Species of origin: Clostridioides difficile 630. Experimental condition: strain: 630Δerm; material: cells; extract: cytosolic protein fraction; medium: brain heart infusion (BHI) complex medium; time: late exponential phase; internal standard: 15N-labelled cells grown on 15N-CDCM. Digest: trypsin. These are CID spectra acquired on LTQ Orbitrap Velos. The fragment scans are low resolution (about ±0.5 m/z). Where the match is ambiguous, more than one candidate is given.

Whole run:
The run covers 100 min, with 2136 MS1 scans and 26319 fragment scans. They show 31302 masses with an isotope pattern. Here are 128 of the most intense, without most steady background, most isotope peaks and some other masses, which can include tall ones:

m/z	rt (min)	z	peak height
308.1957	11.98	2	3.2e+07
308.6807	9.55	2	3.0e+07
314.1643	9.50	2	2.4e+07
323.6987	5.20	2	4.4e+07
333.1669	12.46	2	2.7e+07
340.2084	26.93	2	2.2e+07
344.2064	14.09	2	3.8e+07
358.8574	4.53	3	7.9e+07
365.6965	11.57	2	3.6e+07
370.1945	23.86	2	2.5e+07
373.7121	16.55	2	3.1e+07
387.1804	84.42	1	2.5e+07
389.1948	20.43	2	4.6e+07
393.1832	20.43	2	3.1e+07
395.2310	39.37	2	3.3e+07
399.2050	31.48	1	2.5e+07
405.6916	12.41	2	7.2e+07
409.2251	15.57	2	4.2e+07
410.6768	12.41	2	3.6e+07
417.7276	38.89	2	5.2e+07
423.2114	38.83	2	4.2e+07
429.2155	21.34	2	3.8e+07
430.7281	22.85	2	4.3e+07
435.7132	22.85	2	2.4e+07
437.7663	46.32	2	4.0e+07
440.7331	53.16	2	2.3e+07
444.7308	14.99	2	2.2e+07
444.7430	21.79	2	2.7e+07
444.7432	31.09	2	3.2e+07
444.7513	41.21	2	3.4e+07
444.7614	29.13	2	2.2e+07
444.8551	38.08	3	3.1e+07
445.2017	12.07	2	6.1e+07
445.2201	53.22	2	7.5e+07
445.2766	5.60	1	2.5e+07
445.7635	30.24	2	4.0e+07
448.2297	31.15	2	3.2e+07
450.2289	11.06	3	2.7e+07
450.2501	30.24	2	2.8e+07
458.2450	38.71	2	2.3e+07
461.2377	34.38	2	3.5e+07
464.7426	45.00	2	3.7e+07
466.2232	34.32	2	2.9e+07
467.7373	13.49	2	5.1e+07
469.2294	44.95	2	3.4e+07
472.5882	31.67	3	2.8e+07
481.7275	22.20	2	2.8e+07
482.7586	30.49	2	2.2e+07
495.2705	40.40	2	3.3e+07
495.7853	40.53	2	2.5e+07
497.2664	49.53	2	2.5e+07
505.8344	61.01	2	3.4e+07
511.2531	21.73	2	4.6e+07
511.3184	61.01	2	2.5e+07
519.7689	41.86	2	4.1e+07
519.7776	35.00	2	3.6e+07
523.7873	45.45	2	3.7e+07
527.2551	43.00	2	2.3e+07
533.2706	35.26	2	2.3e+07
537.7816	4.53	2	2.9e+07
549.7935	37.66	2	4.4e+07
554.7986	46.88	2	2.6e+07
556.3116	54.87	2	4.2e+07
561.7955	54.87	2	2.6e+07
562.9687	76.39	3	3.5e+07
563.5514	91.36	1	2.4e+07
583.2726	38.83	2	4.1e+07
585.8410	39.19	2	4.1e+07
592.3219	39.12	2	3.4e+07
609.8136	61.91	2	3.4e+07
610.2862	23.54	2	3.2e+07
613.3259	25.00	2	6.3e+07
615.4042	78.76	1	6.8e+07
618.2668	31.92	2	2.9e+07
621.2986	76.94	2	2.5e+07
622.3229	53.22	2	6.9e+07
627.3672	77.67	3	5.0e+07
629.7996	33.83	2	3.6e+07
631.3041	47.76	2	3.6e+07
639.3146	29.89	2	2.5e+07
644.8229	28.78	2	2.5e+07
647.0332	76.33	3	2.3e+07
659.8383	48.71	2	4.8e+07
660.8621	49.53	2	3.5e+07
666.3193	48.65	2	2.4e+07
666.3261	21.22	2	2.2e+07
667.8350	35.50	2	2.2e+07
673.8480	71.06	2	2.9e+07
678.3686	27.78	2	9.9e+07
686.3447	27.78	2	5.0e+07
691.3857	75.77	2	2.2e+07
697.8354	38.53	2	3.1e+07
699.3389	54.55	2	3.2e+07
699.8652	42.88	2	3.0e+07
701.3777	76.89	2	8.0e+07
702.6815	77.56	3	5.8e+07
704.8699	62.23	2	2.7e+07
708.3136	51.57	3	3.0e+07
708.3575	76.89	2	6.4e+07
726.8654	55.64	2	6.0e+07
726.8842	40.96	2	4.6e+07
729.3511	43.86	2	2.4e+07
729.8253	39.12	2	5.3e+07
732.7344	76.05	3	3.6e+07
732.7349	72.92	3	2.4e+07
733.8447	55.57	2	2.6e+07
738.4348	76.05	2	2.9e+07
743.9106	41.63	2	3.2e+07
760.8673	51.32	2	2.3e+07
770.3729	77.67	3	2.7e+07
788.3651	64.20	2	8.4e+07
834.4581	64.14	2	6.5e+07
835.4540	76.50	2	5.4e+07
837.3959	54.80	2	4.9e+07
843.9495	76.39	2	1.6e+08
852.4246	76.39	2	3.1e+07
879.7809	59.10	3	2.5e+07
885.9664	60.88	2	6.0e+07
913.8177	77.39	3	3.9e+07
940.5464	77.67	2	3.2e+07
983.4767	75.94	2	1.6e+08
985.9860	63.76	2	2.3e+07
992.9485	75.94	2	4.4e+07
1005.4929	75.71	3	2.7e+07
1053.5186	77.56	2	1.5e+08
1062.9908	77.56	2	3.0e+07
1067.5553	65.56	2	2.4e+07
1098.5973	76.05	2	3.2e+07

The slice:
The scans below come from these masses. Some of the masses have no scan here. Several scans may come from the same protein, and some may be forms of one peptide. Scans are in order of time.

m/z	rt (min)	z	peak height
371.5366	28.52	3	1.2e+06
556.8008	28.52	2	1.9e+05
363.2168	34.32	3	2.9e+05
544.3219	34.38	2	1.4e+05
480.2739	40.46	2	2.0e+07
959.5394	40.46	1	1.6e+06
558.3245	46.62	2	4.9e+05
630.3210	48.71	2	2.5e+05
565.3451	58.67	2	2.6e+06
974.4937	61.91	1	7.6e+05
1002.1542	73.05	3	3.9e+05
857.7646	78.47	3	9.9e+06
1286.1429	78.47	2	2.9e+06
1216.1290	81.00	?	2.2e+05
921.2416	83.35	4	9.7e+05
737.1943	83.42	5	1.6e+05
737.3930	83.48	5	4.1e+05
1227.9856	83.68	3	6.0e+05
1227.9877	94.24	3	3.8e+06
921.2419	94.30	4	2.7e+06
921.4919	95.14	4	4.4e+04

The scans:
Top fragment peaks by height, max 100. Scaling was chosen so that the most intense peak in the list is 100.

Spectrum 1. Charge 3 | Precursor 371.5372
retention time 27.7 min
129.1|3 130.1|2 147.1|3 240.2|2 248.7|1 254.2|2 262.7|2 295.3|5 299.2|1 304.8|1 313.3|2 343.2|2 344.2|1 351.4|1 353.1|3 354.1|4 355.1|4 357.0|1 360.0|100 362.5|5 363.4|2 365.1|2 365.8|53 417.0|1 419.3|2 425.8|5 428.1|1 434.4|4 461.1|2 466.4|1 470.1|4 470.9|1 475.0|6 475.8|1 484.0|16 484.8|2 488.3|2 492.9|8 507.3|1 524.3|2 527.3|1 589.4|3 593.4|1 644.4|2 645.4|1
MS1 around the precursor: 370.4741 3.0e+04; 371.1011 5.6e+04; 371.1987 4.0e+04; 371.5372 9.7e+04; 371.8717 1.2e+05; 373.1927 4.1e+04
Assignments:
y1 +K: 147.1
y5: 589.4
y5^2: 295.3
y8^2 +EEH: 492.9
b4: 524.3
b4^2: 262.7
b7^2 +TEL: 434.4
y1-18: 129.1
b2-18: 240.2
b8^2 or y8-18^2: 484.0
precursor-18^3: 365.8
Hits:
1. KEEHTELVK - very high
From: (R)-2-hydroxyisocaproyl-CoA dehydratase beta subunit (hadC, Q5U923)

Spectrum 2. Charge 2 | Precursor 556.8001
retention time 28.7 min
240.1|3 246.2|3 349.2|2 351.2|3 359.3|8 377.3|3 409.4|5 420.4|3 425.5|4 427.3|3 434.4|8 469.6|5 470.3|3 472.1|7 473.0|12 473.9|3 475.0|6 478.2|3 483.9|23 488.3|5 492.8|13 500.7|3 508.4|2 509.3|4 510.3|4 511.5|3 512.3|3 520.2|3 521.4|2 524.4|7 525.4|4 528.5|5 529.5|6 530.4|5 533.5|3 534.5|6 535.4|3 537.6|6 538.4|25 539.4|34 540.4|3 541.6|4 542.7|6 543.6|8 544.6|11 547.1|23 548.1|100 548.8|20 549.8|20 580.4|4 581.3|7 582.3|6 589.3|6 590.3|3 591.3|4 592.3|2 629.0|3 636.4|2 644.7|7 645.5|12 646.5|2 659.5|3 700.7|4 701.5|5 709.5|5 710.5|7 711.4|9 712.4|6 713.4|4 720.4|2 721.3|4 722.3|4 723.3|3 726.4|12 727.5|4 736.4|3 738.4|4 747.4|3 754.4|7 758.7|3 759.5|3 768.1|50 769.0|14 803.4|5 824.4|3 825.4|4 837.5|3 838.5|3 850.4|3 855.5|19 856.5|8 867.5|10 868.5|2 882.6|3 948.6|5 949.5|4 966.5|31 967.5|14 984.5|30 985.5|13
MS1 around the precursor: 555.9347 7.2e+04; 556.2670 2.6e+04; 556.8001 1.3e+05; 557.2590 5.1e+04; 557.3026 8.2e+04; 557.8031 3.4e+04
Assignments:
y2 +VK: 246.2
y4 +EL: 488.3
y5 +T: 589.3
y6 +H: 726.4
y7 +E: 855.5
y8 +E: 984.5
y8^2: 492.8
b6: 754.4
b7 +L: 867.5
b8 +V: 966.5
y4-18: 470.3
y7-18: 837.5
b2-18: 240.1
b6-18: 736.4
b7-17: 850.4
b8-18: 948.6
b8^2 or y8-18^2: 483.9
precursor-18^2: 548.1
y5 M+1: 590.3
y6 M+1: 727.5
y7 M+1: 856.5
b7 M+1: 868.5
y8 M+1: 985.5
Hits:
1. KEEHTELVK - very high
From: (R)-2-hydroxyisocaproyl-CoA dehydratase beta subunit (hadC, Q5U923)

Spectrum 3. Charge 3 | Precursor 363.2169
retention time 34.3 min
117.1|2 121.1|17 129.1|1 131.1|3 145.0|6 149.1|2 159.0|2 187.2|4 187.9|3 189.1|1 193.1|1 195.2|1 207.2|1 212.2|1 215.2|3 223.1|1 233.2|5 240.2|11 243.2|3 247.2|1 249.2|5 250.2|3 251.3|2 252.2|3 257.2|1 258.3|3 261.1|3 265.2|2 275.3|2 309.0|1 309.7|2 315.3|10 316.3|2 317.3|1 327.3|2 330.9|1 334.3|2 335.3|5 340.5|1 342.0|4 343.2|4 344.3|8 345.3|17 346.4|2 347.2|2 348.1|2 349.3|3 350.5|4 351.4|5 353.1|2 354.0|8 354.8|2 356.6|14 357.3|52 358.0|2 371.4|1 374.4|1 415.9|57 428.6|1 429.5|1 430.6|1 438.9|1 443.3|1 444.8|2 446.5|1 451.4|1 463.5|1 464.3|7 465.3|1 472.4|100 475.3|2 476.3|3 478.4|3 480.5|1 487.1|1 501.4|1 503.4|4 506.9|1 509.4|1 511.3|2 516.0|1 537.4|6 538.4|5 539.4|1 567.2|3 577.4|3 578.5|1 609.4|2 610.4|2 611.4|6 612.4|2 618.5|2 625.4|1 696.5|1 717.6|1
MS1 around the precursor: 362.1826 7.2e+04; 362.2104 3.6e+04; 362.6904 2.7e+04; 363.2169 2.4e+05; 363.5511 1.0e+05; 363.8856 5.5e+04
Assignments:
y4: 503.4
y5 +D: 618.5
y7^2 +IV: 415.9
y8^2 +L: 472.4
y8^3: 315.3
y9^3 +S: 344.3
b2 +GS: 145.0
a2: 117.1
b3-18 or y6^3: 240.2
precursor-18^3: 357.3
Hits:
1. GSLIVDEVKK - very high
From: (R)-2-hydroxyisocaproyl-CoA dehydratase beta subunit (hadC, Q5U923)

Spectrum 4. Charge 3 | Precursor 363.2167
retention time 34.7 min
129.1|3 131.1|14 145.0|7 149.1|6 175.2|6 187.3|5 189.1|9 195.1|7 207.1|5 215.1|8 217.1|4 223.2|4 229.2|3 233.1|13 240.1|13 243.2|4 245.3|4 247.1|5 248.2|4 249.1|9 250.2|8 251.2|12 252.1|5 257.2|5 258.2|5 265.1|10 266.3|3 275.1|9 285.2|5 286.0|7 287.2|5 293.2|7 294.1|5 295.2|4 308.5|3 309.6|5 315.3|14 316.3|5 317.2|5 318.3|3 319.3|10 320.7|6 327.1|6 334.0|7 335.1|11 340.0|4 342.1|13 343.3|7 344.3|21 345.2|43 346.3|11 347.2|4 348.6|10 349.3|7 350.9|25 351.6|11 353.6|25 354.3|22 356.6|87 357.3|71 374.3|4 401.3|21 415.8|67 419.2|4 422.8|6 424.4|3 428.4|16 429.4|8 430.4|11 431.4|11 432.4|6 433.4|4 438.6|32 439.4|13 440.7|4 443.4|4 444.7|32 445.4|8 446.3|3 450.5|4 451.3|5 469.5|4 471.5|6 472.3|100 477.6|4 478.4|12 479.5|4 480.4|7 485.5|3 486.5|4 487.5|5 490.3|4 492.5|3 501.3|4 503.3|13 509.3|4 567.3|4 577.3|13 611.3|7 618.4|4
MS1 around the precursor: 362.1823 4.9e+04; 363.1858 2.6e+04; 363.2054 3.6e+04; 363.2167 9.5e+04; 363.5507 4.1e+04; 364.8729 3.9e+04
The same precursor as scan 3 and at about the same time. The peaks in common include scan 3's b2, y4, y5, y7^2 and y8^2.
Assignments:
y2 +KK: 275.1
y3 +V: 374.3
y4 +E: 503.3
y5 +D: 618.4
y7^2 +IV: 415.8
y8^2 +L: 472.3
b2 +GS: 145.0
b3-18 or y6^3: 240.1
Hits:
1. GSLIVDEVKK - very high
From: (R)-2-hydroxyisocaproyl-CoA dehydratase beta subunit (hadC, Q5U923)

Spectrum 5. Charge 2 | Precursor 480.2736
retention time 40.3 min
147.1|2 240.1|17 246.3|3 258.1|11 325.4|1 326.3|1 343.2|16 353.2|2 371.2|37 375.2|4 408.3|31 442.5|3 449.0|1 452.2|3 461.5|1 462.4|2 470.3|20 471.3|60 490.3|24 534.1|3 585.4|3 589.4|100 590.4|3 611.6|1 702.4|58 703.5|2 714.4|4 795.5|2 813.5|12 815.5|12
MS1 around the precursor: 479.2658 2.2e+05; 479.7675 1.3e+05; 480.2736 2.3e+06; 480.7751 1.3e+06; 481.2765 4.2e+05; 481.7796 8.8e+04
Relative to scan 4, the neutral mass is about 128.10 Da lighter. Shifted by that mass, divided by the ion's charge: scan 4's y2 to 147.1 (y1 here), y3 to 246.3 (y2 here), y4 to 375.2 (y3 here), y5 to 490.3 (y4 here), y8^2 to 408.3 (y7^2 here).
Assignments:
y1 +K: 147.1
y2 +V: 246.3
y3 +E: 375.2
y4 +D: 490.3
y5 +V: 589.4
y6 +I: 702.4
y7 +L: 815.5
y7^2: 408.3
b3 +GSL: 258.1
b4 +I: 371.2
b5 +V: 470.3
b6 +D: 585.4
b7 +E: 714.4
b8 +V: 813.5
b3-18: 240.1
b4-18: 353.2
b8-18: 795.5
precursor-18^2: 471.3
y5 M+1: 590.4
y6 M+1: 703.5
Hits:
1. GSLIVDEVK - very high
From: (R)-2-hydroxyisocaproyl-CoA dehydratase beta subunit (hadC, Q5U923)

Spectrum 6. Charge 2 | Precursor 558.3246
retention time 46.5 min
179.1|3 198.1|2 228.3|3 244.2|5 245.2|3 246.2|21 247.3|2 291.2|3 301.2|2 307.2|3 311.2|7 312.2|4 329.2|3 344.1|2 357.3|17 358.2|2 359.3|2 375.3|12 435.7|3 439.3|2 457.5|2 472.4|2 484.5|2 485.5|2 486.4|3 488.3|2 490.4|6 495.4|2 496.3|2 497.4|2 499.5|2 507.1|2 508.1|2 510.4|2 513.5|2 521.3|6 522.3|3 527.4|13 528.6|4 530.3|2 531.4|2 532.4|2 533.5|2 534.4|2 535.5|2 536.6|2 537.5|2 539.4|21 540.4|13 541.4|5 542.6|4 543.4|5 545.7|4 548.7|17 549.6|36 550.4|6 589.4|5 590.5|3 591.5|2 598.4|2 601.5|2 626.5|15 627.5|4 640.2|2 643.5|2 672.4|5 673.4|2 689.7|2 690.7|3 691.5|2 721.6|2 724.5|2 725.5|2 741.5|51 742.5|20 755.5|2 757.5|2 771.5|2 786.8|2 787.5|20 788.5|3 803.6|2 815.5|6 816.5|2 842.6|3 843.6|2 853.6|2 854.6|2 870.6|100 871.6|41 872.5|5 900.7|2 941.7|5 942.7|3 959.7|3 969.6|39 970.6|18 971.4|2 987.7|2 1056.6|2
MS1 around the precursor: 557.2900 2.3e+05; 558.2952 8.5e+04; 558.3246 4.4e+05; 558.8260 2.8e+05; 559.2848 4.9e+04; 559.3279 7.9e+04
Against scan 5, this peptide measures about 156.10 Da heavier. Shared peaks include scan 5's y2, y3, y4, y5 and y7. Moved by the same mass: that scan's b4 to 527.4 (b5 here), b5 to 626.5 (b6 here), b6 to 741.5 (b7 here), b7 to 870.6 (b8 here), b8 to 969.6 (b9 here).
Assignments:
y2 +VK: 246.2
y3 +E: 375.3
y4 +D: 490.4
y5 +V: 589.4
y7 +LI: 815.5
y9 +GS: 959.7
b3 +RGS: 301.2
b5 +LI: 527.4
b6 +V: 626.5
b7 +D: 741.5
b8 +E: 870.6
b9 +V: 969.6
y2-18: 228.3
y3-18: 357.3
b5-17: 510.4
b8-17: 853.6
a8: 842.6
precursor-18^2: 549.6
b5 M+1: 528.6
b6 M+1: 627.5
b7 M+1: 742.5
y7 M+1: 816.5
b8 M+1: 871.6
b9 M+1: 970.6
Hits:
1. RGSLIVDEVK - very high
From: (R)-2-hydroxyisocaproyl-CoA dehydratase beta subunit (hadC, Q5U923)

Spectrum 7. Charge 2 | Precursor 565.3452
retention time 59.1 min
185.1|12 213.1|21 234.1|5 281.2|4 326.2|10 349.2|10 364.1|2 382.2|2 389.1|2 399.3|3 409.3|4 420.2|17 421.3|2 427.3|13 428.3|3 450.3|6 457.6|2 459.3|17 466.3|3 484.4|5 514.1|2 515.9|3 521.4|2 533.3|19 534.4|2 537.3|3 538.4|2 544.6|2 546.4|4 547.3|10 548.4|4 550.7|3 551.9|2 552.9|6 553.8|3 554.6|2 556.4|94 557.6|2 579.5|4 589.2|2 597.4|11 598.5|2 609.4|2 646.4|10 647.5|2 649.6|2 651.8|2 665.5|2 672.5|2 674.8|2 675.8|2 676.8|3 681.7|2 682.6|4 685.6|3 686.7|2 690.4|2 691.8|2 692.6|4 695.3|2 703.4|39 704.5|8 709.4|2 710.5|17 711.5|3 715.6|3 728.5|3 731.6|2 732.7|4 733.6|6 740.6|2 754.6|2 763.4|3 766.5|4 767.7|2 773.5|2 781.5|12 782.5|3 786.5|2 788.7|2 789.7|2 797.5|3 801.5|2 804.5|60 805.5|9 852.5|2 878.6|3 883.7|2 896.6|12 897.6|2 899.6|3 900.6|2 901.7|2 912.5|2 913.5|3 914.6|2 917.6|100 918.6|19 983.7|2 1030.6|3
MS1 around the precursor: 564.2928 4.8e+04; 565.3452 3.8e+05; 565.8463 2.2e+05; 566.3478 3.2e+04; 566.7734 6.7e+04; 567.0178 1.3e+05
Assignments:
y2 +SK: 234.1
y3 +D: 349.2
y4 +A: 420.2
y5 +L: 533.3
y6 +I: 646.4
y7 +G: 703.4
y8 +T: 804.5
y9 +L: 917.6
y9^2: 459.3
y10 +L: 1030.6
b2 +VL: 213.1
b3 +L: 326.2
b4 +T: 427.3
b5 +G: 484.4
b6 +I: 597.4
b7 +L: 710.5
b8 +A: 781.5
b9 +D: 896.6
b10 +S: 983.7
y8-18: 786.5
b4-18: 409.3
b5-18: 466.3
b6-18: 579.5
b7-18: 692.6
b9-18: 878.6
a2: 185.1
a4: 399.3
precursor-18^2: 556.4
y4 M+1: 421.3
b4 M+1: 428.3
y5 M+1: 534.4
b6 M+1: 598.5
y6 M+1: 647.5
y7 M+1: 704.5
b7 M+1: 711.5
b8 M+1: 782.5
y8 M+1: 805.5
b9 M+1: 897.6
y9 M+1: 918.6
Hits:
1. VLLTGILADSK - very high
From: (R)-2-hydroxyisocaproyl-CoA dehydratase beta subunit (hadC, Q5U923)

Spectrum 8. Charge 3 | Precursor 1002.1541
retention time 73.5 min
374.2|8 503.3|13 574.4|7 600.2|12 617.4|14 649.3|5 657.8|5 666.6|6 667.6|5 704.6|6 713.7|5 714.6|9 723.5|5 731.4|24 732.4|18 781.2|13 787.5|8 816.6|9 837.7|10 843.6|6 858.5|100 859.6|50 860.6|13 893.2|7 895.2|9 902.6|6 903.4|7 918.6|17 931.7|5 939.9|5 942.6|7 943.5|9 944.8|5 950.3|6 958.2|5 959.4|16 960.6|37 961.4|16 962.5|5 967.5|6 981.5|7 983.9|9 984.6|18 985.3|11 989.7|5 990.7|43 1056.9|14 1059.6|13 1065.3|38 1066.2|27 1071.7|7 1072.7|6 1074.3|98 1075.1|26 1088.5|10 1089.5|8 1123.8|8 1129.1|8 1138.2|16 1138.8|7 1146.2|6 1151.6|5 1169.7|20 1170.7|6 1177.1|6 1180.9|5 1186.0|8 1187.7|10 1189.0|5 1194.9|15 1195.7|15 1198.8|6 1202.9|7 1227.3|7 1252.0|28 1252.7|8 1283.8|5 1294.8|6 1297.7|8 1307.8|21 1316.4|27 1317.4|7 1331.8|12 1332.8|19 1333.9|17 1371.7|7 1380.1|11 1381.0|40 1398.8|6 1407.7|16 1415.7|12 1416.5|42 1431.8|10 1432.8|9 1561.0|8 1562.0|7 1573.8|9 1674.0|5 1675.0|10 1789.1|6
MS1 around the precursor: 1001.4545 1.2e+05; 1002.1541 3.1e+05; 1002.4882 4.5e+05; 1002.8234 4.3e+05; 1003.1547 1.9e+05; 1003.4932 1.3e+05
Assignments:
y3 +QAR: 374.2
y4 +E: 503.3
y5 +N: 617.4
y6 +N: 731.4
y8 +TQ: 960.6
y9 +Q: 1088.5
y11 +DQ: 1331.8
y13 +EI: 1573.8
y13^2: 787.5
y15^2 +YV: 918.6
y18^2 +PTL: 1074.3
y21^2 +SGI: 1202.9
b8: 858.5
b10 +PT: 1056.9
b11 +L: 1169.7
b12 +Y: 1332.8
b13 +V: 1431.8
b14 +E: 1561.0
b14^2: 781.2
b15 +I: 1674.0
b15^2: 837.7
b16 +D: 1789.1
b16^2: 895.2
b17^2 +Q: 959.4
b21^2: 1194.9
b22^2 +N: 1252.0
b23^2 +E: 1316.4
b24^2 +Q: 1380.1
b25^2 +A: 1415.7
y8-18: 942.6
y8-17: 943.5
y10-18: 1198.8
b11-18: 1151.6
y8 M+1: 961.4
y9 M+1: 1089.5
b11 M+1: 1170.7
b12 M+1: 1333.9
b13 M+1: 1432.8
b14 M+1: 1562.0
Hits:
1. KDIEDSGIPTLYVEIDQQTQNNEQAR - very high
From: (R)-2-hydroxyisocaproyl-CoA dehydratase beta subunit (hadC, Q5U923)

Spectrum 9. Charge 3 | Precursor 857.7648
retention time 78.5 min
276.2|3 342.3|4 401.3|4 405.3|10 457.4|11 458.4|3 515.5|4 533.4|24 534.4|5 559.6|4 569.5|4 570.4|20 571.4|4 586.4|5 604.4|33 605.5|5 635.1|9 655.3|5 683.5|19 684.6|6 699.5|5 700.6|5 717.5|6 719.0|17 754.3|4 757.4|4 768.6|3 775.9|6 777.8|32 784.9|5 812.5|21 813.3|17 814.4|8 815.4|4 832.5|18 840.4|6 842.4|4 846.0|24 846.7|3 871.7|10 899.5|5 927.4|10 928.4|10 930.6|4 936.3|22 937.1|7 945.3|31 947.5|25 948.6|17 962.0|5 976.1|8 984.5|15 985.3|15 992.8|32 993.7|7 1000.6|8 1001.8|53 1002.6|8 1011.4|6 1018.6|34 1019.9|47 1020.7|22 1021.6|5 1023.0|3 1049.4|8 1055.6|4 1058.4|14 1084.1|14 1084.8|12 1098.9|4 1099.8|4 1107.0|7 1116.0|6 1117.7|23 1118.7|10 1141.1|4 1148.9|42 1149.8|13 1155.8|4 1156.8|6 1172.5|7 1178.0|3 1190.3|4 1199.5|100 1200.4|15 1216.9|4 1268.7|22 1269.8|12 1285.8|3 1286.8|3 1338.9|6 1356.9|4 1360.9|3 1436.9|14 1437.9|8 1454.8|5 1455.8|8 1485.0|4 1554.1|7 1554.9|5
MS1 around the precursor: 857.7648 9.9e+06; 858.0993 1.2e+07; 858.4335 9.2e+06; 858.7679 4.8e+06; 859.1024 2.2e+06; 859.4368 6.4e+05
Assignments:
y2 +TR: 276.2
y3 +E: 405.3
y4 +Q: 533.4
y5 +A: 604.4
y6 +L: 717.5
y7 +D: 832.5
y8 +D: 947.5
y9 +A: 1018.6
y10 +V: 1117.7
y17^2: 945.3
y18^2 +L: 1001.8
y19^2 +I: 1058.4
b3 +DIL: 342.3
b4 +D: 457.4
b5 +I: 570.4
b6 +L: 683.5
b7 +E: 812.5
b10 +DNN: 1155.8
b11 +I: 1268.7
b11^2: 635.1
b13 +SV: 1454.8
b14^2 +V: 777.8
b17^2 +ADD: 928.4
b18^2 +L: 984.5
b19^2 +A: 1019.9
b20^2 +Q: 1084.1
b21^2 +E: 1148.9
b22^2 +T: 1199.5
y5-18: 586.4
y6-18: 699.5
y8-17: 930.6
y12-18: 1285.8
y16-18^2: 871.7
y17-18^2: 936.3
b13-18^2: 719.0
b4 M+1: 458.4
y4 M+1: 534.4
b5 M+1: 571.4
y5 M+1: 605.5
b6 M+1: 684.6
y8 M+1: 948.6
y10 M+1: 1118.7
b11 M+1: 1269.8
Hits:
1. DILDILEDNNISVVADDLAQETR - very high
From: (R)-2-hydroxyisocaproyl-CoA dehydratase beta subunit (hadC, Q5U923)

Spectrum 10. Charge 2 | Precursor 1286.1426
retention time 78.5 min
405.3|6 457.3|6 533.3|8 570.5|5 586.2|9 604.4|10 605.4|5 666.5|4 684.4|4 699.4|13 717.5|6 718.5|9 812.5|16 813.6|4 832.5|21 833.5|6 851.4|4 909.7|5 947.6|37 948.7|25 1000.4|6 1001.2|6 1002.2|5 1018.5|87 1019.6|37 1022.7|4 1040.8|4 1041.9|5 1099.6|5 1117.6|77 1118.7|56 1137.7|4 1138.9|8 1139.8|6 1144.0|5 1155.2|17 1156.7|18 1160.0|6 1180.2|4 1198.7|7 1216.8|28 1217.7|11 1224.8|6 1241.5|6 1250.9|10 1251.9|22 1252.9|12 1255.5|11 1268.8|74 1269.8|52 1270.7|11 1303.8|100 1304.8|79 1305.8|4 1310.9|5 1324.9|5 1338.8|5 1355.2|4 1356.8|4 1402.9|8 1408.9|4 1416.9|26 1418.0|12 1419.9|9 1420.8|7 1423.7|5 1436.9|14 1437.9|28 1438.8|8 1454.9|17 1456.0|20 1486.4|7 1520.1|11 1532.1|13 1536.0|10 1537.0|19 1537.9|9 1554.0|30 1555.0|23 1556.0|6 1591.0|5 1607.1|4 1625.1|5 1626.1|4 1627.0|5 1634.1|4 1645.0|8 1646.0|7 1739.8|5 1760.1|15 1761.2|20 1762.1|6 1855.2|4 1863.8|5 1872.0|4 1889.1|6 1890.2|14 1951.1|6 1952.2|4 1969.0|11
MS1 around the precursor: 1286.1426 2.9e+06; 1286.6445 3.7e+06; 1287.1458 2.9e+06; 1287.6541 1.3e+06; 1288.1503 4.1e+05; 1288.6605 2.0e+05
The same neutral mass as scan 9, at another charge and at about the same time. Shared peaks include scan 9's y3, y4, y5, y6, y7, y8, y9 and y10.
Assignments:
y3 +ETR: 405.3
y4 +Q: 533.3
y5 +A: 604.4
y6 +L: 717.5
y7 +D: 832.5
y8 +D: 947.6
y9 +A: 1018.5
y10 +V: 1117.6
y11 +V: 1216.8
y12 +S: 1303.8
y13 +I: 1416.9
y15 +NN: 1645.0
y16 +D: 1760.1
y17 +E: 1889.1
b4: 457.3
b5 +I: 570.5
b7 +LE: 812.5
b11: 1268.8
b13 +SV: 1454.9
b14 +V: 1554.0
b15 +A: 1625.1
b16 +D: 1739.8
b17 +D: 1855.2
y6-18: 699.4
y10-18: 1099.6
y11-18: 1198.7
y15-18: 1627.0
y17-17: 1872.0
b8-18: 909.7
b10-18: 1137.7
b11-18: 1250.9
b11-17: 1251.9
b12-17: 1338.8
b13-18: 1436.9
b13-17: 1437.9
b14-18: 1536.0
b14-17: 1537.0
b15-18: 1607.1
b18-17: 1951.1
y5 M+1: 605.4
b7 M+1: 813.6
y7 M+1: 833.5
y8 M+1: 948.7
y9 M+1: 1019.6
y10 M+1: 1118.7
y11 M+1: 1217.7
b11-17 M+1: 1252.9
b11 M+1: 1269.8
y12 M+1: 1304.8
y13 M+1: 1418.0
b13-17 M+1: 1438.8
b14-17 M+1: 1537.9
b14 M+1: 1555.0
b15 M+1: 1626.1
y15 M+1: 1646.0
y16 M+1: 1761.2
b18-17 M+1: 1952.2
Hits:
1. DILDILEDNNISVVADDLAQETR - very high
From: (R)-2-hydroxyisocaproyl-CoA dehydratase beta subunit (hadC, Q5U923)

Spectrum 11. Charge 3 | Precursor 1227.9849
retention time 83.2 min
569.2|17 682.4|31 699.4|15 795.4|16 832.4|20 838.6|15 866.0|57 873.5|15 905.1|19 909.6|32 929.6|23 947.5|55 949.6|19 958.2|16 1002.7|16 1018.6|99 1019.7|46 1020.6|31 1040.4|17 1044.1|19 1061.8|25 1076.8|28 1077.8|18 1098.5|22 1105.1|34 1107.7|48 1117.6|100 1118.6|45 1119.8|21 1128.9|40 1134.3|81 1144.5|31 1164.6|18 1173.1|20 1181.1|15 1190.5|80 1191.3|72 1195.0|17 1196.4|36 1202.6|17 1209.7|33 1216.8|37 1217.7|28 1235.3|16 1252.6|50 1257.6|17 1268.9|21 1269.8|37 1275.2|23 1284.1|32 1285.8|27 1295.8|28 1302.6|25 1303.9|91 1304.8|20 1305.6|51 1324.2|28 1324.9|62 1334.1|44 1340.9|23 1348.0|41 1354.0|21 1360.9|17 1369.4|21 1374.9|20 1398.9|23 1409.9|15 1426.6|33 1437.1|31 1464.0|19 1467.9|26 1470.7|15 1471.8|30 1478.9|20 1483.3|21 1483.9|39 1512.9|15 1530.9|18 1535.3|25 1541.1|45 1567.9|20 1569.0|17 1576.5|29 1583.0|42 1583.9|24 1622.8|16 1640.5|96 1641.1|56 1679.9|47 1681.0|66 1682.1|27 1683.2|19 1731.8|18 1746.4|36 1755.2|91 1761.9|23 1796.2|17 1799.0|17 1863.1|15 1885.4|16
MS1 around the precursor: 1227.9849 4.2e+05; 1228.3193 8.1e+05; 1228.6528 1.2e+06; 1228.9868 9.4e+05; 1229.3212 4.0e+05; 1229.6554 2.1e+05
Relative to scan 9, the neutral mass is about 1110.66 Da heavier. Recurring here: scan 9's y7, y8, y9 and y10. Shifted by that mass, divided by the ion's charge: scan 9's b4 to 1567.9 (b15 here), b5 to 1681.0 (b16 here), b11^2 to 1190.5 (b22^2 here), b17^2 to 1483.3 (b28^2 here).
Assignments:
y7: 832.4
y8 +D: 947.5
y9 +A: 1018.6
y10 +V: 1117.6
y11 +V: 1216.8
y12 +S: 1303.9
b15: 1567.9
b16 +I: 1681.0
b20^2: 1076.8
b22^2 +NI: 1190.5
b28^2: 1483.3
b12-17: 1209.7
y14 or b29-18^2: 1530.9
y10 M+1: 1118.6
y11 M+1: 1217.7
y12 M+1: 1304.8
b15 M+1: 1569.0
b16 M+1: 1682.1
Hits:
1. VLLTGILADSKDILDILEDNNISVVADDLAQETR - high
From: (R)-2-hydroxyisocaproyl-CoA dehydratase beta subunit (hadC, Q5U923)

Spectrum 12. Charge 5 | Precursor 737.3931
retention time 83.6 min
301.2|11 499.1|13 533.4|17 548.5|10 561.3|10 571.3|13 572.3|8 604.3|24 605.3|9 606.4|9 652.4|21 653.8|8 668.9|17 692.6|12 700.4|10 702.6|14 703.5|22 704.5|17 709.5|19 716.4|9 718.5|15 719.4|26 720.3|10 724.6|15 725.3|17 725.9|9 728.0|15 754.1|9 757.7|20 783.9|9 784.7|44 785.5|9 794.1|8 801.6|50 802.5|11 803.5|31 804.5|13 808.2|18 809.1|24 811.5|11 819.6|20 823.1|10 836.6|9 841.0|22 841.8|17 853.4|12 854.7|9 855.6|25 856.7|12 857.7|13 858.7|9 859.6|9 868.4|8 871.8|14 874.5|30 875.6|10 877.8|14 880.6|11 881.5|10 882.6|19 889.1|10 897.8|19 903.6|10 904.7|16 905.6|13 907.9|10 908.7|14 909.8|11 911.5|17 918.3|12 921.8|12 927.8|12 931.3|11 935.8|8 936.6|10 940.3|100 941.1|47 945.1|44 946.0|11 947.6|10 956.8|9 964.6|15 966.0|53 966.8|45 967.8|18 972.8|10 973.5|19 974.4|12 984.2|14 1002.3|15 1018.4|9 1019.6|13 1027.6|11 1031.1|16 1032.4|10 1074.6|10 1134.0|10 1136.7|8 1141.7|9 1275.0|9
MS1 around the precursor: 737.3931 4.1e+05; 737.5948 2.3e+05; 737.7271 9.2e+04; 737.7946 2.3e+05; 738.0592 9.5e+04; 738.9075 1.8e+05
Assignments:
y4: 533.4
y5 +A: 604.3
y8 +DDL: 947.6
y9 +A: 1018.4
y17^2: 945.1
b15^2: 784.7
b17^2 +IL: 897.8
b19^2 +ED: 1019.6
y5 M+1: 605.3
Hits:
1. VLLTGILADSKDILDILEDNNISVVADDLAQETR as its M+1 isotope - low
2. VLLTGILADSKDILDILEDNN[+0.9840]ISVVADDLAQETR - very low
3. VLLTGILADSKDILDILEDN[+0.9840]NISVVADDLAQETR - very low
From: (R)-2-hydroxyisocaproyl-CoA dehydratase beta subunit (hadC, Q5U923)

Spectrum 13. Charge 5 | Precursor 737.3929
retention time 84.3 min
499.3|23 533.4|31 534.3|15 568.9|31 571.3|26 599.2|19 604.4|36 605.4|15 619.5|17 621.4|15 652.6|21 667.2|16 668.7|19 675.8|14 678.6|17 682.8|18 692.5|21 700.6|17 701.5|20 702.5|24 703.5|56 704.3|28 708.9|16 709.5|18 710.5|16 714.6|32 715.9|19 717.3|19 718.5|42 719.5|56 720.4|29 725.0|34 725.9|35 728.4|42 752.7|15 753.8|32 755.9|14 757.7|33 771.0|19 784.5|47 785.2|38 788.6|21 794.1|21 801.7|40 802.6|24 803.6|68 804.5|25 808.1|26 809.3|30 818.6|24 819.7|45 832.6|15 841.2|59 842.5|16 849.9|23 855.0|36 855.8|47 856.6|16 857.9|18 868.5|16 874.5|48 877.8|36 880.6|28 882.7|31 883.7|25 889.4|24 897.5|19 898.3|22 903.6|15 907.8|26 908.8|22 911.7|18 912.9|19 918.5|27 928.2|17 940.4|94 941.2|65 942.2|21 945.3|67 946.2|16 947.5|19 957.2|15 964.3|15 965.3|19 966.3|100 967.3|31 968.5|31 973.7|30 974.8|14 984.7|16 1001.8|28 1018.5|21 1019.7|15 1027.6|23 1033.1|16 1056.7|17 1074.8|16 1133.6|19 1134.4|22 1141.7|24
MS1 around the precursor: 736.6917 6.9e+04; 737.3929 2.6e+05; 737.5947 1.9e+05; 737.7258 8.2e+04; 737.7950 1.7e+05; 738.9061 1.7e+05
Assignments:
y4: 533.4
y5 +A: 604.4
y6 +L: 717.3
y8 +DD: 947.5
y9 +A: 1018.5
y17^2: 945.3
b15^2: 784.5
b16^2 +I: 841.2
b17^2 +L: 897.5
b21^2: 1133.6
b7-18: 692.5
y4 M+1: 534.3
y5 M+1: 605.4
Hits:
1. VLLTGILADSKDILDILEDNNISVVADDLAQETR as its M+1 isotope - low
2. VLLTGILADSKDILDILEDNN[+0.9840]ISVVADDLAQETR - very low
3. VLLTGILADSKDILDILEDN[+0.9840]NISVVADDLAQETR - very low
From: (R)-2-hydroxyisocaproyl-CoA dehydratase beta subunit (hadC, Q5U923), if the peptide is right

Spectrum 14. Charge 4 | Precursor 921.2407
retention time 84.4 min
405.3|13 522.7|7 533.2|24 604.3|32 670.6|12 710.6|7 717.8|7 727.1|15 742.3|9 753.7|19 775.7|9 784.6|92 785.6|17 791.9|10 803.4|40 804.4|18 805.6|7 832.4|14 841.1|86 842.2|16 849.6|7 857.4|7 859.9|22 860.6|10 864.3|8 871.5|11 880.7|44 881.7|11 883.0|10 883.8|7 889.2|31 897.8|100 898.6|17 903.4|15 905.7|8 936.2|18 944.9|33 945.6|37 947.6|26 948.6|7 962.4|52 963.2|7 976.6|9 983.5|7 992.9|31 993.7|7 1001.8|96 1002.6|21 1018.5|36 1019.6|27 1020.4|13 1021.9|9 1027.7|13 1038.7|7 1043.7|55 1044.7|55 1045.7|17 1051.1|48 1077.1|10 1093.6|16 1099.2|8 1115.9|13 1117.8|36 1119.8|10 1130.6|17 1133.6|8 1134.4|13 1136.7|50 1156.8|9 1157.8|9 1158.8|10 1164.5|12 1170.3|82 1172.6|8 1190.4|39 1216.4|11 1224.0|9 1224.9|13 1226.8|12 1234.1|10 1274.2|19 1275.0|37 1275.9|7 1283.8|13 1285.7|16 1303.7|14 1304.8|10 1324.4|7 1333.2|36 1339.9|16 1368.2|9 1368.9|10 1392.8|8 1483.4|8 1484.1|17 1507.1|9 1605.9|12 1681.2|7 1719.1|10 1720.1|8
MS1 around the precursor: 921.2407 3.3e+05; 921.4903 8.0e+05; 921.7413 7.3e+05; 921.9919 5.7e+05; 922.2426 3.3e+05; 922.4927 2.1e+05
Same neutral mass as scan 11, in a different charge state. The peaks in common include scan 11's b22^2, b28^2, y7, y8, y9, y10, y11 and y12.
Assignments:
y3 +ETR: 405.3
y4 +Q: 533.2
y5 +A: 604.3
y7 +DL: 832.4
y8 +D: 947.6
y9 +A: 1018.5
y10 +V: 1117.8
y11 +V: 1216.4
y12 +S: 1303.7
y16^2: 880.7
y17^2 +E: 944.9
y18^2 +L: 1001.8
y20^2 +DI: 1115.9
y21^2 +L: 1172.6
y31^3: 1119.8
b7: 710.6
b10 +ADS: 983.5
b12 +KD: 1226.8
b13 +I: 1339.9
b13^2: 670.6
b14^2 +L: 727.1
b15^2 +D: 784.6
b16 +I: 1681.2
b16^2: 841.1
b17^2 +L: 897.8
b18^2 +E: 962.4
b21^2 +DNN: 1133.6
b22^2 +I: 1190.4
b23^2 +S: 1234.1
b25^2 +VV: 1333.2
b26^2 +A: 1368.2
b28^2 +DD: 1483.4
y12-18: 1285.7
b11-18: 1093.6
b23-18^2: 1224.9
b24-18^2: 1274.2
y8 M+1: 948.6
y12 M+1: 1304.8
Hits:
1. VLLTGILADSKDILDILEDNNISVVADDLAQETR - very high
From: (R)-2-hydroxyisocaproyl-CoA dehydratase beta subunit (hadC, Q5U923)

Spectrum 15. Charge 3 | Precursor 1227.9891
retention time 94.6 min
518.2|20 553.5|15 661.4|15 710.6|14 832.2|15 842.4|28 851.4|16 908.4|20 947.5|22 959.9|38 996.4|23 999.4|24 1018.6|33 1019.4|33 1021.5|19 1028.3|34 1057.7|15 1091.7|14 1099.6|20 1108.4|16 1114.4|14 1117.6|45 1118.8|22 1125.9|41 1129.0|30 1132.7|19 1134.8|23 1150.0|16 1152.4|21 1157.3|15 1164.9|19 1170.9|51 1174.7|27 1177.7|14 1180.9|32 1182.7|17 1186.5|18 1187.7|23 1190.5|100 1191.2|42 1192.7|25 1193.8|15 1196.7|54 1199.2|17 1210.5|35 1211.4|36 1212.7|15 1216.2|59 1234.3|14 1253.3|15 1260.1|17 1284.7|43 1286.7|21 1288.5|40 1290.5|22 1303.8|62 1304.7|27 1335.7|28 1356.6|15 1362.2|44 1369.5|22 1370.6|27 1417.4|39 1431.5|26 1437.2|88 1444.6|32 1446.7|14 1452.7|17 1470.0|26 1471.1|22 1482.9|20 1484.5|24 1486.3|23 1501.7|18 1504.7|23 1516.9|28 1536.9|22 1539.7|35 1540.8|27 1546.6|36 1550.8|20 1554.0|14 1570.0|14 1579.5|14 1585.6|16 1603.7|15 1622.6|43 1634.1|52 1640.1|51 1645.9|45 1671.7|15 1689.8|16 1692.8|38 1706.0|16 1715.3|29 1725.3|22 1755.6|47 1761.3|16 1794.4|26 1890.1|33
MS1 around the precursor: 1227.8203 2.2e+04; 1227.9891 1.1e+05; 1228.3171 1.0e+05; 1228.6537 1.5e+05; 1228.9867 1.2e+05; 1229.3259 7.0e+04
Same neutral mass as scan 14, at another charge, but 10 min later. Recurring here: that scan's b7, b22^2, y8, y9, y10 and y12.
Assignments:
y8: 947.5
y9 +A: 1018.6
y10 +V: 1117.6
y12 +SV: 1303.8
b7: 710.6
b14: 1452.7
b19^2: 1019.4
b22^2 +NNI: 1190.5
b29^2: 1539.7
y10-18: 1099.6
y10 M+1: 1118.8
y12 M+1: 1304.7
Hits:
1. VLLTGILADSKDILDILEDNNISVVADDLAQETR - high
From: (R)-2-hydroxyisocaproyl-CoA dehydratase beta subunit (hadC, Q5U923)

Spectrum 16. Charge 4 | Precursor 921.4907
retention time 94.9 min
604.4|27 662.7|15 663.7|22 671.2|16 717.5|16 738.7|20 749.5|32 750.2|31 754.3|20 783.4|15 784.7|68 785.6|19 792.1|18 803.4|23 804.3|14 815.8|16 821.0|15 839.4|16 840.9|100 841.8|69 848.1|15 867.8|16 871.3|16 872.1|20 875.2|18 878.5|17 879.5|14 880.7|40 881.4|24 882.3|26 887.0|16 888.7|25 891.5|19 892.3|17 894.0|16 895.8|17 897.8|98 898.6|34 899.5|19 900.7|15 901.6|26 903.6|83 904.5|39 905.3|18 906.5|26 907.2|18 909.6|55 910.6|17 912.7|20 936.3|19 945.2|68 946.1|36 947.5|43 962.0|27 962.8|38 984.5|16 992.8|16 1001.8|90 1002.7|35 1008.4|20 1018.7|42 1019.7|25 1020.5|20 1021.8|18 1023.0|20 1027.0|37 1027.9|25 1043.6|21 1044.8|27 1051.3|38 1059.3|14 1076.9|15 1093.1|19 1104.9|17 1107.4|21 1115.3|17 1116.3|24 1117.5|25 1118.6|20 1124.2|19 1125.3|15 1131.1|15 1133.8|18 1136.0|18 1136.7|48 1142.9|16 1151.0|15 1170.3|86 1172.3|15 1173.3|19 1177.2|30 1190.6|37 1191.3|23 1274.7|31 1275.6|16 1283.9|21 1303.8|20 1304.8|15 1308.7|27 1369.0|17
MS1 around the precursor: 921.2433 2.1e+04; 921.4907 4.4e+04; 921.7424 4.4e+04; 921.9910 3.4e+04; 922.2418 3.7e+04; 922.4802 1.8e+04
Assignments:
y5: 604.4
y6 +L: 717.5
y8 +DD: 947.5
y9 +A: 1018.7
y10 +V: 1117.5
y12 +SV: 1303.8
y16^2: 880.7
y17^2 +E: 945.2
y18^2 +L: 1001.8
y21^2 +LDI: 1172.3
b15^2: 784.7
b16^2 +I: 840.9
b17^2 +L: 897.8
b20^2 +EDN: 1076.9
b21^2 +N: 1133.8
b22^2 +I: 1190.6
b9-18: 878.5
y10 M+1: 1118.6
y12 M+1: 1304.8
Hits:
1. VLLTGILADSKDILDILEDNNISVVADDLAQETR as its M+1 isotope - low
2. VLLTGILADSKDILDILEDN[+0.9840]NISVVADDLAQETR - very low
3. VLLTGILADSKDILDILEDNN[+0.9840]ISVVADDLAQETR - very low
From: (R)-2-hydroxyisocaproyl-CoA dehydratase beta subunit (hadC, Q5U923)

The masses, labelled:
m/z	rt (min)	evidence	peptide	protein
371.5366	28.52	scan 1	KEEHTELVK	hadC
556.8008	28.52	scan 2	KEEHTELVK	hadC
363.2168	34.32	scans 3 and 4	GSLIVDEVKK	hadC
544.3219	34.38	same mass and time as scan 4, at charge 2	GSLIVDEVKK	hadC
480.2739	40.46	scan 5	GSLIVDEVK	hadC
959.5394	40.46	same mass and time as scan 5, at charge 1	GSLIVDEVK	hadC
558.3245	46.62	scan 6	RGSLIVDEVK	hadC
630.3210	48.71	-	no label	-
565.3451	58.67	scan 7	VLLTGILADSK	hadC
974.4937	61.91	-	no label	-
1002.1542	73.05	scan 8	KDIEDSGIPTLYVEIDQQTQNNEQAR	hadC
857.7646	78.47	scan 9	DILDILEDNNISVVADDLAQETR	hadC
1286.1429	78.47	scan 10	DILDILEDNNISVVADDLAQETR	hadC
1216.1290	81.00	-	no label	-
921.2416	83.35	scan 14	VLLTGILADSKDILDILEDNNISVVADDLAQETR	hadC
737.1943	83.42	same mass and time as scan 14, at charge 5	VLLTGILADSKDILDILEDNNISVVADDLAQETR	hadC
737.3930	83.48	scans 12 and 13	VLLTGILADSKDILDILEDNNISVVADDLAQETR as its M+1 isotope (modification uncertain)	hadC
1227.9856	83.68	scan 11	VLLTGILADSKDILDILEDNNISVVADDLAQETR	hadC
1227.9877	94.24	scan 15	VLLTGILADSKDILDILEDNNISVVADDLAQETR	hadC
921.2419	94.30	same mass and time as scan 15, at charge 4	VLLTGILADSKDILDILEDNNISVVADDLAQETR	hadC
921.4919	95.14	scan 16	VLLTGILADSKDILDILEDNNISVVADDLAQETR as its M+1 isotope (modification uncertain)	hadC

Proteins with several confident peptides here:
- Scans 1, 2, 3, 4, 5, 6, 7, 8, 9, 10, 11, 12, 14, 15 and 16: 8 peptides of (R)-2-hydroxyisocaproyl-CoA dehydratase beta subunit (hadC, Q5U923). These scans cover residues 205-213, 232-265, 301-311 and 337-362 of its 375 residues. Scan 13 may belong here too.